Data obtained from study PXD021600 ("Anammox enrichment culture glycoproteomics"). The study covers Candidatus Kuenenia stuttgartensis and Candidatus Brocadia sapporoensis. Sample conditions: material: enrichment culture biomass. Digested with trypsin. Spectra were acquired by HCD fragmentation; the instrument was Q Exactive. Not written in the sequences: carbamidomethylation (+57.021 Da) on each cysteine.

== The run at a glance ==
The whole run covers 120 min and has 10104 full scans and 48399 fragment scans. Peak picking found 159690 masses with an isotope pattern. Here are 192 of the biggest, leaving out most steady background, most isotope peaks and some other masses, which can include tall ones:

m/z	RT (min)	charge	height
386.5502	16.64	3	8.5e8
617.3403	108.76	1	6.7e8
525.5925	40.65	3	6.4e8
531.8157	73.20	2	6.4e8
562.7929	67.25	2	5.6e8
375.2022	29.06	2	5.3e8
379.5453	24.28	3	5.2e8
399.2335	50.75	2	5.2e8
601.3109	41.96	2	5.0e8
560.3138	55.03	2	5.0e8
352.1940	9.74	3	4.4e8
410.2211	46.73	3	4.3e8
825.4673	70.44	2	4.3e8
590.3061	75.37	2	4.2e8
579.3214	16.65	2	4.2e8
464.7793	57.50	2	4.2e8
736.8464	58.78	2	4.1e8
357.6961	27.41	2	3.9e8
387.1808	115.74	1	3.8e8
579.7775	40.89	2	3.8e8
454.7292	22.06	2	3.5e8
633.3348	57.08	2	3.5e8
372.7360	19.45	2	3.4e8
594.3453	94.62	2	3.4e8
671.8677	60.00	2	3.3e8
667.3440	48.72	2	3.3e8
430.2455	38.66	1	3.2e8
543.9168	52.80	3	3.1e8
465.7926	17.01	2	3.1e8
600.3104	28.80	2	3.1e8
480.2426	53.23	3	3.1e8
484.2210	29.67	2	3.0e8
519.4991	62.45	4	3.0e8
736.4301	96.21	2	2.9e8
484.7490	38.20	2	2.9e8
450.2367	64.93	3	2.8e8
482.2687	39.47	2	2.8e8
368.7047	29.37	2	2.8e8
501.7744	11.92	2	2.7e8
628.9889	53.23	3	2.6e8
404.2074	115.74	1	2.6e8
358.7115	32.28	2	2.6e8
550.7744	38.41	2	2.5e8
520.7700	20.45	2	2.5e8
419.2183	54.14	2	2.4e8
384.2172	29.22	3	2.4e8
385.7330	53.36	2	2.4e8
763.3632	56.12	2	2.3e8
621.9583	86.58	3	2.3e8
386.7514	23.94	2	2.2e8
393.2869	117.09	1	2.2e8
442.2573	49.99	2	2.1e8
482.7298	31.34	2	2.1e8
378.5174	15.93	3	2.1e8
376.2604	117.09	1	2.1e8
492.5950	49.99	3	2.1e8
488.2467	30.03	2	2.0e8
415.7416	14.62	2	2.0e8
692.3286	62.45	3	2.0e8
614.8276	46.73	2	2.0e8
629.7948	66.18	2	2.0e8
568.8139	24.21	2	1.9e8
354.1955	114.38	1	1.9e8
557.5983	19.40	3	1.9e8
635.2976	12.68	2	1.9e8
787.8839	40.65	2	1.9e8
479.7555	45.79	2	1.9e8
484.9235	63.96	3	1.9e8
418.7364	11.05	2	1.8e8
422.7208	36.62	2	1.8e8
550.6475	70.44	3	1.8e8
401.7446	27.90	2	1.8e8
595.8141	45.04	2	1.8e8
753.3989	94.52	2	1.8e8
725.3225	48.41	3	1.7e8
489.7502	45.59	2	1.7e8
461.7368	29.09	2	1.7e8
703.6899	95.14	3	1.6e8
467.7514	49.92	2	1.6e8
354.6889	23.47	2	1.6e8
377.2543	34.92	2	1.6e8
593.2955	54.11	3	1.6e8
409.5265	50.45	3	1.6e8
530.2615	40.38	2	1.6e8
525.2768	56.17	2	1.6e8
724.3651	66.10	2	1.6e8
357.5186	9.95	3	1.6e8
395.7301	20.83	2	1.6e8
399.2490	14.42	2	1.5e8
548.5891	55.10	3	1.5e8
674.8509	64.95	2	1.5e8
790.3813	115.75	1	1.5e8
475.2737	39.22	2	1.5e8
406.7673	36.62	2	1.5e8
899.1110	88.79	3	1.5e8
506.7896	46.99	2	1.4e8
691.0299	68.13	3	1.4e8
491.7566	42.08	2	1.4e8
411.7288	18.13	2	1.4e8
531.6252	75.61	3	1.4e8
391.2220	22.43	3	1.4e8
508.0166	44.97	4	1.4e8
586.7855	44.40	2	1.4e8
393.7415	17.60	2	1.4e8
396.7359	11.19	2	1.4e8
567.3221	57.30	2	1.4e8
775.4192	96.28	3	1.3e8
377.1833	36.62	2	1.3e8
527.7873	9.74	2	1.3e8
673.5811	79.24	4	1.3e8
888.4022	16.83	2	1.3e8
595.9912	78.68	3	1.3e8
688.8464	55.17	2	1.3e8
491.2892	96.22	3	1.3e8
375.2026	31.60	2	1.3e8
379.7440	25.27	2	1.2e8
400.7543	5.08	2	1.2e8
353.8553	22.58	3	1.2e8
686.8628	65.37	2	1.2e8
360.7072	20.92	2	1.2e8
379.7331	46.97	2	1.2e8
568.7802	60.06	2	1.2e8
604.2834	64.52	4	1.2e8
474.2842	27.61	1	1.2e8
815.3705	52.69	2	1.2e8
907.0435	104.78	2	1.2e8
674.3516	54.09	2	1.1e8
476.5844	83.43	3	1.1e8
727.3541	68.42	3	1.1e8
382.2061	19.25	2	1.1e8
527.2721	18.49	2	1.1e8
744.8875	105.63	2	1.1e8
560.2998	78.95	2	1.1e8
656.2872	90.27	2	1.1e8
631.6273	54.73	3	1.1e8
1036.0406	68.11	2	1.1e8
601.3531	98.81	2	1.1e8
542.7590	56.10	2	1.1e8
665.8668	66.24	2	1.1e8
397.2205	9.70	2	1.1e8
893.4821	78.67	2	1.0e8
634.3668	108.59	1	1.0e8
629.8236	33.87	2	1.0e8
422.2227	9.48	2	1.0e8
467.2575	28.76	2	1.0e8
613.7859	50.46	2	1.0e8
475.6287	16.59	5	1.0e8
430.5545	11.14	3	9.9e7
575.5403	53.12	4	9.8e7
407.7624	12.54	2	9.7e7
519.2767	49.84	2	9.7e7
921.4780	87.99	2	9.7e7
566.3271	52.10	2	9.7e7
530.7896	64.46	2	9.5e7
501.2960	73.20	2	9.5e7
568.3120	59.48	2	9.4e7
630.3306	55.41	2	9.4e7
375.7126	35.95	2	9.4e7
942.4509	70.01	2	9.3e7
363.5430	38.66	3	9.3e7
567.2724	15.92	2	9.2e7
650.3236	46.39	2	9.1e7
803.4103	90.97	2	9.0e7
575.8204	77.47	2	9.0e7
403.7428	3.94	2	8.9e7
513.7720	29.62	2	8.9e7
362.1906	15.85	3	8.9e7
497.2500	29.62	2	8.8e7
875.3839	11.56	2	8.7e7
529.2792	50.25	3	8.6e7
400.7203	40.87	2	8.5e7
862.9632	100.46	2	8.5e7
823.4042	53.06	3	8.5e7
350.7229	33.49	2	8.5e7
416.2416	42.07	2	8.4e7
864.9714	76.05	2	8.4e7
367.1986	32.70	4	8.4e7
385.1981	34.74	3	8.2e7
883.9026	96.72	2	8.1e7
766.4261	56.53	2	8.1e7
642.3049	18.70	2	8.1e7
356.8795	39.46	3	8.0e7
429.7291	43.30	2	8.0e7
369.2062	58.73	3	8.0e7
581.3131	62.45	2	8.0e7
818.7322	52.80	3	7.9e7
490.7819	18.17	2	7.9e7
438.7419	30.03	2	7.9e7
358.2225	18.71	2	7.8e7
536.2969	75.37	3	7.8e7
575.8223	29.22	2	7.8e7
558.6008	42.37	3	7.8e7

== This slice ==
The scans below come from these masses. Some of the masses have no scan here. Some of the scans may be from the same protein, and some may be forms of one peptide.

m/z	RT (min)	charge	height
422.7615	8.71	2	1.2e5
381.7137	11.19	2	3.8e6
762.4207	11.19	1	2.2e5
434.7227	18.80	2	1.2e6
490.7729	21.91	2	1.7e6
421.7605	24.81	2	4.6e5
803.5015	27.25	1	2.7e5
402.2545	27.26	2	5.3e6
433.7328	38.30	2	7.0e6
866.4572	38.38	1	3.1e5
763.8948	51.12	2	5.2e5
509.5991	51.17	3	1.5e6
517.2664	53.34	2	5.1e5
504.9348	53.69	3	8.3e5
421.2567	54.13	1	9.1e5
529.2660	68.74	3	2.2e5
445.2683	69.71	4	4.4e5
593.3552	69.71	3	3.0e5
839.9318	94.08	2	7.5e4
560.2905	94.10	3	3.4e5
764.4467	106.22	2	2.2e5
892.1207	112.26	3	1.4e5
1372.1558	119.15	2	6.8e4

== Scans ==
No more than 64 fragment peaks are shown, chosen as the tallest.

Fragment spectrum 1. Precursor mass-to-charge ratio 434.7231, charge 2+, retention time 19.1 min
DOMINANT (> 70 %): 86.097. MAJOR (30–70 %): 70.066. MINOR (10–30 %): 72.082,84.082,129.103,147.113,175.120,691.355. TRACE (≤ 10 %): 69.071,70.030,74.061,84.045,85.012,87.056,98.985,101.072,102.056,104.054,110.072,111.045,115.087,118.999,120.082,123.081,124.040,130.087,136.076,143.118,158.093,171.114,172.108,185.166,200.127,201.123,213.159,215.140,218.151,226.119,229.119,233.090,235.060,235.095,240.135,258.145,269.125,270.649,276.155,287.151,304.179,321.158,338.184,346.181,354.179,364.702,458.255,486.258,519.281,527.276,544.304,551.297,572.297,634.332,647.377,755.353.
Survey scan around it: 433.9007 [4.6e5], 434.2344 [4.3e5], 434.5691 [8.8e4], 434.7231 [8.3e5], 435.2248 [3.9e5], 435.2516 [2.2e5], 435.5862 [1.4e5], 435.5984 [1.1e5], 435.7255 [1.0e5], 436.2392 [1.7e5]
Peptide call: IGM[Oxidation]NVYR
Confidence: 0.99
Assigned peaks: 175.120 y1+ +R; 338.184 y2+ +Y; 551.297 y4+ +NV; 276.155 y4++; 755.353 y6+ +GM[Oxidation]; 171.114 b2+ +IG; 158.093 y1-NH3+; 321.158 y2-NH3+; 634.332 y5-CH4SO+; 691.355 y6-CH4SO+; 143.118 a2+; 72.082 imm V; 86.097 imm L/I; 87.056 imm N; 104.054 imm M; 136.076 imm Y

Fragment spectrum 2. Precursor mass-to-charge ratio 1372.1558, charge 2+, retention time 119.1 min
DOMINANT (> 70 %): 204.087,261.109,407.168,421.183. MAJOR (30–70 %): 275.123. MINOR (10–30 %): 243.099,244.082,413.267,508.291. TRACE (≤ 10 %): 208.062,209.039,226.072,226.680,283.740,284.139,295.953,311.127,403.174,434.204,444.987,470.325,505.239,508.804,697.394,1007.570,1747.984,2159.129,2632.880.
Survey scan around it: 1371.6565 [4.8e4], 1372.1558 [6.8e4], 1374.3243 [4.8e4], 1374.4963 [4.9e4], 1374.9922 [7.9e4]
Peptide call: unassigned

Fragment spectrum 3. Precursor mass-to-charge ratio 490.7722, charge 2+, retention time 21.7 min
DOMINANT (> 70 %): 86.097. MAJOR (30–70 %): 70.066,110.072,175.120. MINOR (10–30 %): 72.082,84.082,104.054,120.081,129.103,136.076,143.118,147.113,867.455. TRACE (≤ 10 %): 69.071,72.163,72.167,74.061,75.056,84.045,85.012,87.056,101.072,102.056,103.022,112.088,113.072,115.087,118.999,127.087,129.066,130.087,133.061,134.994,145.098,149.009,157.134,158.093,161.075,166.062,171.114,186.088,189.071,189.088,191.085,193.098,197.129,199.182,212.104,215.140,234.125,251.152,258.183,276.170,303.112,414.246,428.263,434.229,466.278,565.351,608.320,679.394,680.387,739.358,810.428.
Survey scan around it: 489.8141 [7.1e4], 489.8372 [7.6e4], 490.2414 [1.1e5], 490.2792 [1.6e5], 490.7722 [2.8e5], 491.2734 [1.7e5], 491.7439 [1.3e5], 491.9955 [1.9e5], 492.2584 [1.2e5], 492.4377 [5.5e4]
Peptide call: IGMNVYRK
Confidence: 0.99
Assigned peaks: 147.113 y1+ +K; 466.278 y3+ +YR; 565.351 y4+ +V; 679.394 y5+ +N; 810.428 y6+ +M; 867.455 y7+ +G; 434.229 y7++; 171.114 b2+ +IG; 129.103 y1-H2O+; 130.087 y1-NH3+; 143.118 a2+; 303.112 internal GMN; 72.082 imm V; 84.082 imm K-NH3; 86.097 imm L/I; 87.056 imm N; 104.054 imm M; 112.088 imm R-NH3; 136.076 imm Y

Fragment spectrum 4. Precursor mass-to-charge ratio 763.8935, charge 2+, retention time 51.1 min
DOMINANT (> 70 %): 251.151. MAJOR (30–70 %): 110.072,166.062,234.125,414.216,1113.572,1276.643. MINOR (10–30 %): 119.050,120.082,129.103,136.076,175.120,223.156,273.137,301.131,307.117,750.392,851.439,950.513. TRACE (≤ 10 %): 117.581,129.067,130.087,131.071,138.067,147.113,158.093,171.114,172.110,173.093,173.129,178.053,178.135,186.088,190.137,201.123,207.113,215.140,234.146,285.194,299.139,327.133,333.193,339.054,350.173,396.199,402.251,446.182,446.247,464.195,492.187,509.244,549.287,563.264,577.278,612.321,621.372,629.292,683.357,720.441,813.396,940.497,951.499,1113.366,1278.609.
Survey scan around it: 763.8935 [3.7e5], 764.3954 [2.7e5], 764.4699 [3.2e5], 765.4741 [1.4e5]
Peptide call: IHYYVTGYQGGLR
Confidence: 0.99
Assigned peaks: 175.120 y1+ +R; 402.251 y4+ +GGL; 750.392 y7+ +GYQ; 851.439 y8+ +T; 950.513 y9+ +V; 1113.572 y10+ +Y; 1276.643 y11+ +Y; 251.151 b2+ +IH; 414.216 b3+ +Y; 577.278 b4+ +Y; 158.093 y1-NH3+; 396.199 b3-H2O+; 223.156 a2+; 549.287 a4+; 171.114 internal GL; 173.129 internal VT-CO; 186.088 internal QG; 201.123 internal VT; 273.137 internal HY-CO; 299.139 internal YY-CO; 301.131 internal HY; 327.133 internal YY; 464.195 internal HYY; 563.264 internal HYYV; 110.072 imm H; 136.076 imm Y

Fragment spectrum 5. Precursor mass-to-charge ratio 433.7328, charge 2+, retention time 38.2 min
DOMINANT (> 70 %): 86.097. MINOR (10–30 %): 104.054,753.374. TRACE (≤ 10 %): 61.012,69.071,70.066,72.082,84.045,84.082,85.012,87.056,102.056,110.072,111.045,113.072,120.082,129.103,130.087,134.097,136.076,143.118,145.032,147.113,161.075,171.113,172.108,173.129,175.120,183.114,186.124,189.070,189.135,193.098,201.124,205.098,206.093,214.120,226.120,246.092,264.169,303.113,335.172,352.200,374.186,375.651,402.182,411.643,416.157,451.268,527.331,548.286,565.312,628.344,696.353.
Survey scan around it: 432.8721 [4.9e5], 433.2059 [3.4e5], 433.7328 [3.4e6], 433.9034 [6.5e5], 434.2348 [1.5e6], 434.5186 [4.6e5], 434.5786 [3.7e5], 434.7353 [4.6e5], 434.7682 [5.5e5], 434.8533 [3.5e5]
Relative to scan 3, this peptide measures about 114.08 Da lighter. Recurring here: scan 3's b2+. Shifted by that mass: scan 3's y3+ to 352.200 (y2+ here), y4+ to 451.268 (y3+ here), y5+ to 565.312 (y4+ here), y6+ to 696.353 (y5+ here), y7+ to 753.374 (y6+ here).
Peptide call: IGMNVYR[Methyl]
Confidence: 0.90
Assigned peaks: 189.135 y1+ +R[Methyl]; 352.200 y2+ +Y; 451.268 y3+ +V; 565.312 y4+ +N; 696.353 y5+ +M; 753.374 y6+ +G; 171.113 b2+ +IG; 172.108 y1-NH3+; 335.172 y2-NH3+; 548.286 y4-NH3+; 143.118 a2+; 161.075 internal GM-CO; 186.124 internal NV-CO; 189.070 internal GM; 214.120 internal NV; 246.092 internal MN; 303.113 internal GMN; 402.182 internal GMNV; 72.082 imm V; 86.097 imm L/I; 87.056 imm N; 104.054 imm M; 136.076 imm Y

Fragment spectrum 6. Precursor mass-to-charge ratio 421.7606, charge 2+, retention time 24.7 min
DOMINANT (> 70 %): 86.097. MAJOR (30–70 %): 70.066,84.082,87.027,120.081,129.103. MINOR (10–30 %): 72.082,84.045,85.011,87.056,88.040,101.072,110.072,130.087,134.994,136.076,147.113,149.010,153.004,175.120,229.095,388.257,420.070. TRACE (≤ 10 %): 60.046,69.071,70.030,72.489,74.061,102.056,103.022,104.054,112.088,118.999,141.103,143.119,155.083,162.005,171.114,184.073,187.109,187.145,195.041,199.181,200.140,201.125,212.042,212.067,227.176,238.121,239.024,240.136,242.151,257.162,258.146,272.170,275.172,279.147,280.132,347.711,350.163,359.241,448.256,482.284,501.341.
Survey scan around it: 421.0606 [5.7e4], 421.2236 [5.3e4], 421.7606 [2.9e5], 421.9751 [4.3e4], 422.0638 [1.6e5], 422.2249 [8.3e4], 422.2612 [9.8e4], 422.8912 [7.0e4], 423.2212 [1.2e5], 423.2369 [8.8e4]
Peptide call: NNILLQK
Confidence: 0.95
Assigned peaks: 147.113 y1+ +K; 275.172 y2+ +Q; 388.257 y3+ +L; 501.341 y4+ +L; 229.095 b2+ +NN; 129.103 y1-H2O+; 130.087 y1-NH3+; 257.162 y2-H2O+; 258.146 y2-NH3+; 212.067 b2-NH3+; 87.056 a1+; 84.045 imm Q-NH3; 84.082 imm K-NH3; 86.097 imm L/I; 101.072 imm Q

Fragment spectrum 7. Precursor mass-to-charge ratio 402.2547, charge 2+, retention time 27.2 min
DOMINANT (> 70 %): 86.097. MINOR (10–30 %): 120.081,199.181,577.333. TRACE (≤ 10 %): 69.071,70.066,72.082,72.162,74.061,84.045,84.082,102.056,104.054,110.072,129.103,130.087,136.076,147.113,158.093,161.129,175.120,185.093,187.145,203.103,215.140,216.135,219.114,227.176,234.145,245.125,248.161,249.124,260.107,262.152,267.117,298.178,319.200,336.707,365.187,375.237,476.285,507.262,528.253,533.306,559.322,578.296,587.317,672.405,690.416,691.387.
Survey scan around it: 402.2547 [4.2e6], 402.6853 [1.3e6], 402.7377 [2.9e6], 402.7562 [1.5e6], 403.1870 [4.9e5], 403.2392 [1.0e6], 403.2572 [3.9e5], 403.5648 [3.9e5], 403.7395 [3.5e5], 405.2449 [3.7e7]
Peptide call: ILTTISR
Confidence: 0.95
Assigned peaks: 175.120 y1+ +R; 262.152 y2+ +S; 375.237 y3+ +I; 476.285 y4+ +T; 577.333 y5+ +T; 690.416 y6+ +L; 227.176 b2+ +IL; 158.093 y1-NH3+; 245.125 y2-NH3+; 559.322 y5-H2O+; 672.405 y6-H2O+; 336.707 y6-H2O++; 199.181 a2+; 185.093 internal TT-H2O; 187.145 internal LT-CO; 203.103 internal TT; 215.140 internal LT; 74.061 imm T; 86.097 imm L/I

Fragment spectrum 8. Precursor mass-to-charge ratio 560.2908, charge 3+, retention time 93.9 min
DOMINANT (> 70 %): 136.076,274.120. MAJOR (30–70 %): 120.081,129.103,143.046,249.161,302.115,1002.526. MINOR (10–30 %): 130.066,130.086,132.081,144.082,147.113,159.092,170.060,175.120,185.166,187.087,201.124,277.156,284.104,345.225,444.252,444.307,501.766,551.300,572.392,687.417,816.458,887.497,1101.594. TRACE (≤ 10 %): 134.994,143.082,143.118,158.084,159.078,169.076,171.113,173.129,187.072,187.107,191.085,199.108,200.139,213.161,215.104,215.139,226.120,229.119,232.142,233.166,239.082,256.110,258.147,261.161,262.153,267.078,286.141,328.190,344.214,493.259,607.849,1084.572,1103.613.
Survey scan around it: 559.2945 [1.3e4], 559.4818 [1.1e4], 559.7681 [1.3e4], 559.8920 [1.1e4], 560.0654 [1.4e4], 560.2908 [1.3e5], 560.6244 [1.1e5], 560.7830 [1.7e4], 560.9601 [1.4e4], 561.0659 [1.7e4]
Peptide call: DWYIVDAEDKVLGR
Confidence: 0.99
Assigned peaks: 175.120 y1+ +R; 232.142 y2+ +G; 345.225 y3+ +L; 572.392 y5+ +KV; 687.417 y6+ +D; 344.214 y6++; 816.458 y7+ +E; 887.497 y8+ +A; 444.252 y8++; 1002.526 y9+ +D; 501.766 y9++; 1101.594 y10+ +V; 551.300 y10++; 302.115 b2+ +DW; 1084.572 y10-NH3+; 284.104 b2-H2O+; 274.120 a2+; 143.118 internal LG-CO; 159.078 internal DA-CO; 171.113 internal LG; 185.166 internal IV-CO; 187.072 internal DA; 187.107 internal VD-CO; 213.161 internal IV; 215.104 internal VD; 249.161 internal YI-CO; 277.156 internal YI; 286.141 internal VDA; 328.190 internal IVD; 136.076 imm Y; 159.092 imm W

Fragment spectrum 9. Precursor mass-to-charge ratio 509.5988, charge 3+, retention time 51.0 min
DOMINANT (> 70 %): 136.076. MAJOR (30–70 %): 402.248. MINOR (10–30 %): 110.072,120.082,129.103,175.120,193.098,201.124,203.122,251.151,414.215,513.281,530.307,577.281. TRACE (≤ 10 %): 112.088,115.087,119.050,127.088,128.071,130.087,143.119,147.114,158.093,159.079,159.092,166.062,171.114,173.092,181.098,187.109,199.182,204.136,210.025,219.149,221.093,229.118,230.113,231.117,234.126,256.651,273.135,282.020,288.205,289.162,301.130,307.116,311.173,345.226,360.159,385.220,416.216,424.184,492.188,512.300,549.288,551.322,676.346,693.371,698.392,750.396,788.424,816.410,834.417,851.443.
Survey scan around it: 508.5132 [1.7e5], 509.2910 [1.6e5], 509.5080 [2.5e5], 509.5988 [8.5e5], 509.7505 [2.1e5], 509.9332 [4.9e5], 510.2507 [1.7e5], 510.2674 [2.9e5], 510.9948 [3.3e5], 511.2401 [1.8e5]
Same neutral mass as scan 4, at another charge and at about the same time. The peaks in common include that scan's b2+, b3+, b4+, y1+, y4+, y7+ and y8+.
Peptide call: IHYYVTGYQGGLR
Confidence: 0.99
Assigned peaks: 175.120 y1+ +R; 288.205 y2+ +L; 345.226 y3+ +G; 402.248 y4+ +G; 530.307 y5+ +Q; 693.371 y6+ +Y; 750.396 y7+ +G; 851.443 y8+ +T; 251.151 b2+ +IH; 414.215 b3+ +Y; 577.281 b4+ +Y; 676.346 b5+ +V; 834.417 b7+ +TG; 158.093 y1-NH3+; 385.220 y4-NH3+; 513.281 y5-NH3+; 816.410 b7-H2O+; 549.288 a4+; 143.119 internal GL-CO; 159.079 internal TG; 171.114 internal GL; 193.098 internal GY-CO; 201.124 internal VT; 221.093 internal GY; 273.135 internal HY-CO; 301.130 internal HY; 110.072 imm H; 112.088 imm R-NH3; 136.076 imm Y

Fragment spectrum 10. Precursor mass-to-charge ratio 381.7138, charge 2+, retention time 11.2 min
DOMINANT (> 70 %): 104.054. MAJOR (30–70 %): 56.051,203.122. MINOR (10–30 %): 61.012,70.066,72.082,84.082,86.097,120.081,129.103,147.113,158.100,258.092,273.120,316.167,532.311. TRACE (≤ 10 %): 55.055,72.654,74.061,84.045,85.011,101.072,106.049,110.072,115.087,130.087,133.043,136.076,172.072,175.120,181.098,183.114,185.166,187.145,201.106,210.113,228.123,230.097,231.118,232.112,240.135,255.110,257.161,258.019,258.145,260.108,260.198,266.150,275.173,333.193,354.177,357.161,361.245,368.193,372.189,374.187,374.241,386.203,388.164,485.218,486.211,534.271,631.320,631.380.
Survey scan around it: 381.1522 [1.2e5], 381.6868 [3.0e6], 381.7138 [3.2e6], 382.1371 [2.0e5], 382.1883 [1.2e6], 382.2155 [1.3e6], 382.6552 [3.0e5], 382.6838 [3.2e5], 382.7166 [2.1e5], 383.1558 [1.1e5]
Peptide call: MVGNTLK
Confidence: 0.99
Assigned peaks: 147.113 y1+ +K; 260.198 y2+ +L; 361.245 y3+ +T; 532.311 y5+ +GN; 631.380 y6+ +V; 231.118 b2+ +MV; 129.103 y1-H2O+; 130.087 y1-NH3+; 258.145 y5-NH3++; 485.218 b5-H2O+; 203.122 a2+; 172.072 internal GN; 255.110 internal GNT-H2O; 273.120 internal GNT; 372.189 internal VGNT; 386.203 internal GNTL; 72.082 imm V; 74.061 imm T; 84.082 imm K-NH3; 86.097 imm L/I; 104.054 imm M

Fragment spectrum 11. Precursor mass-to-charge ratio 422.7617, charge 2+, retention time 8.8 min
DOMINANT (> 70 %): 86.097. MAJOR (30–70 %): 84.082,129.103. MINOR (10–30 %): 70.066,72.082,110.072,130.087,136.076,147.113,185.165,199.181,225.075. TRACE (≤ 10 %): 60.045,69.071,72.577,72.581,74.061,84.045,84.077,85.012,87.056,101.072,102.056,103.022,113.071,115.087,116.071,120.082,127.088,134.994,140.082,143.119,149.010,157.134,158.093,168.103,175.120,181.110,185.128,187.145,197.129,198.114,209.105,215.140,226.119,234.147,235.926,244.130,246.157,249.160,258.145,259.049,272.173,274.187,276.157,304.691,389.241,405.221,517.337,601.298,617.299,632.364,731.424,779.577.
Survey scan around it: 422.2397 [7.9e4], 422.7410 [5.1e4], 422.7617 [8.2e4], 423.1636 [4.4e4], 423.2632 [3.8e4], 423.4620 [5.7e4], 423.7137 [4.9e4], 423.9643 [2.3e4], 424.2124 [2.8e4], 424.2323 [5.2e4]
Peptide call: IVDKLEK
Confidence: 0.99
Assigned peaks: 147.113 y1+ +K; 276.157 y2+ +E; 389.241 y3+ +L; 517.337 y4+ +K; 632.364 y5+ +D; 129.103 y1-H2O+; 130.087 y1-NH3+; 258.145 y2-H2O+; 185.165 a2+; 72.082 imm V; 84.045 imm E-H2O; 84.082 imm K-NH3; 86.097 imm L/I; 102.056 imm E

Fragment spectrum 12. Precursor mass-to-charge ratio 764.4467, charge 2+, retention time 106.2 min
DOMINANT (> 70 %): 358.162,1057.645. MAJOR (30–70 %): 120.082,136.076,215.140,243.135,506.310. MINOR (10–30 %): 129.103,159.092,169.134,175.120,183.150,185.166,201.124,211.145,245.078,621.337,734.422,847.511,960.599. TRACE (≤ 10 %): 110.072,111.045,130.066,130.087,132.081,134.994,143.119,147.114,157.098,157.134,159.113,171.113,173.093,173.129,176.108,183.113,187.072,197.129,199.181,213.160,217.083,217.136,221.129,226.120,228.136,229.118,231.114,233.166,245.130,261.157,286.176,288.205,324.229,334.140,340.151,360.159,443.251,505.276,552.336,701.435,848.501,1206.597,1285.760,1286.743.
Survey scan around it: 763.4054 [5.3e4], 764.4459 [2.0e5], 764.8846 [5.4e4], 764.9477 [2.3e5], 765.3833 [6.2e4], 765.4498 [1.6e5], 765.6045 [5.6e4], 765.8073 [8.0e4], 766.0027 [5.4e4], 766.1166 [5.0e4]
Peptide call: LEDIPLLLDAFIR
Confidence: 0.70
Also possible: LEDIPLLIDAFIR, probability 0.30
Assigned peaks for the first candidate: 175.120 y1+ +R; 288.205 y2+ +I; 506.310 y4+ +AF; 621.337 y5+ +D; 734.422 y6+ +L; 847.511 y7+ +L; 960.599 y8+ +L; 1057.645 y9+ +P; 1285.760 y11+ +DI; 243.135 b2+ +LE; 358.162 b3+ +D; 340.151 b3-H2O+; 215.140 a2+; 183.150 internal IP-CO; 187.072 internal DA; 201.124 internal DI-CO; 211.145 internal IP; 217.083 internal ED-CO; 229.118 internal DI; 245.078 internal ED; 324.229 internal IPL; 334.140 internal DAF; 120.082 imm F

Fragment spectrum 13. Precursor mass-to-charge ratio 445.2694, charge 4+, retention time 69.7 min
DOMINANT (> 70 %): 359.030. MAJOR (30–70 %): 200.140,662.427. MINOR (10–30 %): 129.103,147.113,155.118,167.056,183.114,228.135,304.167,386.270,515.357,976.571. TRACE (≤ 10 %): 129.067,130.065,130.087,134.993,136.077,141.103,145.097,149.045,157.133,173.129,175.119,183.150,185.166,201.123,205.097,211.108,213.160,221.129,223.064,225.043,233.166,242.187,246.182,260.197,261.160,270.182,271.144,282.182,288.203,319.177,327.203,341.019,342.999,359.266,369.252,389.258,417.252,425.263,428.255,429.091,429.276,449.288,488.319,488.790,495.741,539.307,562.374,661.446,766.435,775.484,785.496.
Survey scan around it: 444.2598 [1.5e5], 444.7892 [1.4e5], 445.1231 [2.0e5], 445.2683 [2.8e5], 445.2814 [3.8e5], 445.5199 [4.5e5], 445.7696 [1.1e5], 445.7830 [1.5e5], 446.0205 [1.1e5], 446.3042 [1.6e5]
Peptide call: GAATFLLKPININHLR
Confidence: 0.90
Assigned peaks: 175.119 y1+ +R; 288.203 y2+ +L; 425.263 y3+ +H; 539.307 y4+ +N; 766.435 y6+ +NI; 976.571 y8+ +PI; 488.790 y8++; 129.067 b2+ +GA

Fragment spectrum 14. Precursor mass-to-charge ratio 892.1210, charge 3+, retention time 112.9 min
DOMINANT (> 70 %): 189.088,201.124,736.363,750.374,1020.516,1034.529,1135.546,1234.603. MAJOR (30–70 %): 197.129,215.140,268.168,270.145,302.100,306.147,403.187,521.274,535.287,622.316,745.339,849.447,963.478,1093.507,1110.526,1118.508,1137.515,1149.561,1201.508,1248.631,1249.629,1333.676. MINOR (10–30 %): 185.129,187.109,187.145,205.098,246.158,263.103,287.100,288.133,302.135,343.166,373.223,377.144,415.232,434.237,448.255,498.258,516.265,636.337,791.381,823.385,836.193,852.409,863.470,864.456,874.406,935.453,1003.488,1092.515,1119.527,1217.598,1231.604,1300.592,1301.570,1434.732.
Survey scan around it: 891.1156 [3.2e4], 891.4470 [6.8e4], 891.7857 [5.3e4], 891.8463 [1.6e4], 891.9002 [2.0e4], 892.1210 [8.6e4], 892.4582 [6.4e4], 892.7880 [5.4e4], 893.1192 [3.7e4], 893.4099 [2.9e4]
Peptide call: no peptide assigned

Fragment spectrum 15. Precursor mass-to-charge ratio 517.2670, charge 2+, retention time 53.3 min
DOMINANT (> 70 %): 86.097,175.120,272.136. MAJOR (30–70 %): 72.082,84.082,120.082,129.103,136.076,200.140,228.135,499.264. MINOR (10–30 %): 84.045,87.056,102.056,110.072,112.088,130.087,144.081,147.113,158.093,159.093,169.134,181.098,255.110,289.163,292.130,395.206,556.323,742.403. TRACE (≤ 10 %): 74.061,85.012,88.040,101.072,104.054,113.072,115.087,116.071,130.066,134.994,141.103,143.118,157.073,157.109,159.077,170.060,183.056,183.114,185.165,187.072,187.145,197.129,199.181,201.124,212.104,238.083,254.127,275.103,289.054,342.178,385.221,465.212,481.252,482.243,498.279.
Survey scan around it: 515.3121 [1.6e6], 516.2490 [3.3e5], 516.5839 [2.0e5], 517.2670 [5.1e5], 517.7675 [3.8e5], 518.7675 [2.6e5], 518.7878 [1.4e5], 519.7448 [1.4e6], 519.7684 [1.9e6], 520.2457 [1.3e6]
Peptide call: YQWPGNIR
Confidence: 0.90
Assigned peaks: 175.120 y1+ +R; 556.323 y5+; 742.403 y6+ +W; 292.130 b2+ +YQ; 157.109 y1-H2O+; 158.093 y1-NH3+; 385.221 y3-NH3+; 275.103 b2-NH3+; 84.045 imm Q-NH3; 86.097 imm L/I; 87.056 imm N; 101.072 imm Q; 112.088 imm R-NH3; 136.076 imm Y; 159.093 imm W

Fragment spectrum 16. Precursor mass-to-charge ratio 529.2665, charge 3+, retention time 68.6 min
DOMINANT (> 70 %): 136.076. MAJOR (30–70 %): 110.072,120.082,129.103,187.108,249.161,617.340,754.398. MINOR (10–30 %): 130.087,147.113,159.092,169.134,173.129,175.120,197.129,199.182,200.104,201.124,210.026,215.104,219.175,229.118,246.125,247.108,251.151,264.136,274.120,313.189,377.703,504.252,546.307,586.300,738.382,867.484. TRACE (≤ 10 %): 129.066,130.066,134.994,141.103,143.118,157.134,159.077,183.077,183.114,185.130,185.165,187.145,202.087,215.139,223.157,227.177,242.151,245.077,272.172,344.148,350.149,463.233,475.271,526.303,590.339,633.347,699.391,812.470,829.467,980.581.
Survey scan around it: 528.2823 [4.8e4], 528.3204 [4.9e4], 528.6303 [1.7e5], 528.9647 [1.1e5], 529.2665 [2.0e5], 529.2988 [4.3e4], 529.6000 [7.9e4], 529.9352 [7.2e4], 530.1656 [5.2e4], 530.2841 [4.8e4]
Peptide call: YLDVEDLPDHIEK
Confidence: 0.90
Assigned peaks: 147.113 y1+ +K; 526.303 y4+ +HIE; 738.382 y6+ +PD; 129.103 y1-H2O+; 130.087 y1-NH3+; 130.066 y2-NH3++; 249.161 a2+; 344.148 internal DVE; 463.233 internal LPDH; 110.072 imm H; 136.076 imm Y
Further peaks fit a co-eluting peptide: QYIAQLLHLNTNR (3+, m/z 528.63): 175.120 y1+; 504.252 y4+; 617.340 y5+; 754.398 y6+; 867.484 y7+

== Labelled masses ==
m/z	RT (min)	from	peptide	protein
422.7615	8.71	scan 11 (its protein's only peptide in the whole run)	IVDKLEK	xseB (rests on one peptide)
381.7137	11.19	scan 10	MVGNTLK	rplM
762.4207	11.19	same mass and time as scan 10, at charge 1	MVGNTLK	rplM
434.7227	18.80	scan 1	IGM[Oxidation]NVYR	Uncharacterized protein (Q1Q1A6)
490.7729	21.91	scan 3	IGMNVYRK	Uncharacterized protein (Q1Q1A6)
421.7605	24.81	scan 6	NNILLQK	Similar to sigma-54 dependent transcriptional response regulator (Q1PVM8)
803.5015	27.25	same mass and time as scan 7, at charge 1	ILTTISR	rplM
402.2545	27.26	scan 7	ILTTISR	rplM
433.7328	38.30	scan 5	IGMNVYR[Methyl]	Uncharacterized protein (Q1Q1A6)
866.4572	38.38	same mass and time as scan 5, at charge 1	IGMNVYR[Methyl]	Uncharacterized protein (Q1Q1A6)
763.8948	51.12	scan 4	IHYYVTGYQGGLR	rplM
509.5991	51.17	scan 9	IHYYVTGYQGGLR	rplM
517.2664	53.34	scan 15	YQWPGNIR	Similar to sigma-54 dependent transcriptional response regulator (Q1PVM8)
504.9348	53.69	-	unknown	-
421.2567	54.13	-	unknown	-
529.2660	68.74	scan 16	YLDVEDLPDHIEK	Similar to sigma-54 dependent transcriptional response regulator (Q1PVM8)
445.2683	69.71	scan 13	GAATFLLKPININHLR	Similar to sigma-54 dependent transcriptional response regulator (Q1PVM8)
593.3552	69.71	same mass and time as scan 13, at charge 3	GAATFLLKPININHLR	Similar to sigma-54 dependent transcriptional response regulator (Q1PVM8)
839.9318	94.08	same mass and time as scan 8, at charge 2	DWYIVDAEDKVLGR	rplM
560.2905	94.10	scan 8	DWYIVDAEDKVLGR	rplM
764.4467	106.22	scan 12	LEDIPLLLDAFIR (I or L uncertain)	Similar to sigma-54 dependent transcriptional response regulator (Q1PVM8)
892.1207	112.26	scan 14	unknown	-
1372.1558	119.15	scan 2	unknown	-

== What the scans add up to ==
- Scans 1, 3 and 5: 2 peptides of Uncharacterized protein (KsCSTR_14300, Q1Q1A6, Kuenenia stuttgartiensis). These scans cover residues 50-57 of its 60 residues.
- Scans 4, 7, 8, 9 and 10: 4 peptides of Large ribosomal subunit protein uL13 (rplM, Q1Q7L6, Kuenenia stuttgartiensis). These scans cover residues 14-34, 73-85 and 88-94 of its 144 residues.
- Scans 6, 12, 13, 15 and 16: 5 peptides of Similar to sigma-54 dependent transcriptional response regulator (KSMBR1_2219, Q1PVM8, Kuenenia stuttgartiensis). These scans cover residues 99-114, 129-135, 321-333, 357-364 and 381-393 of its 453 residues.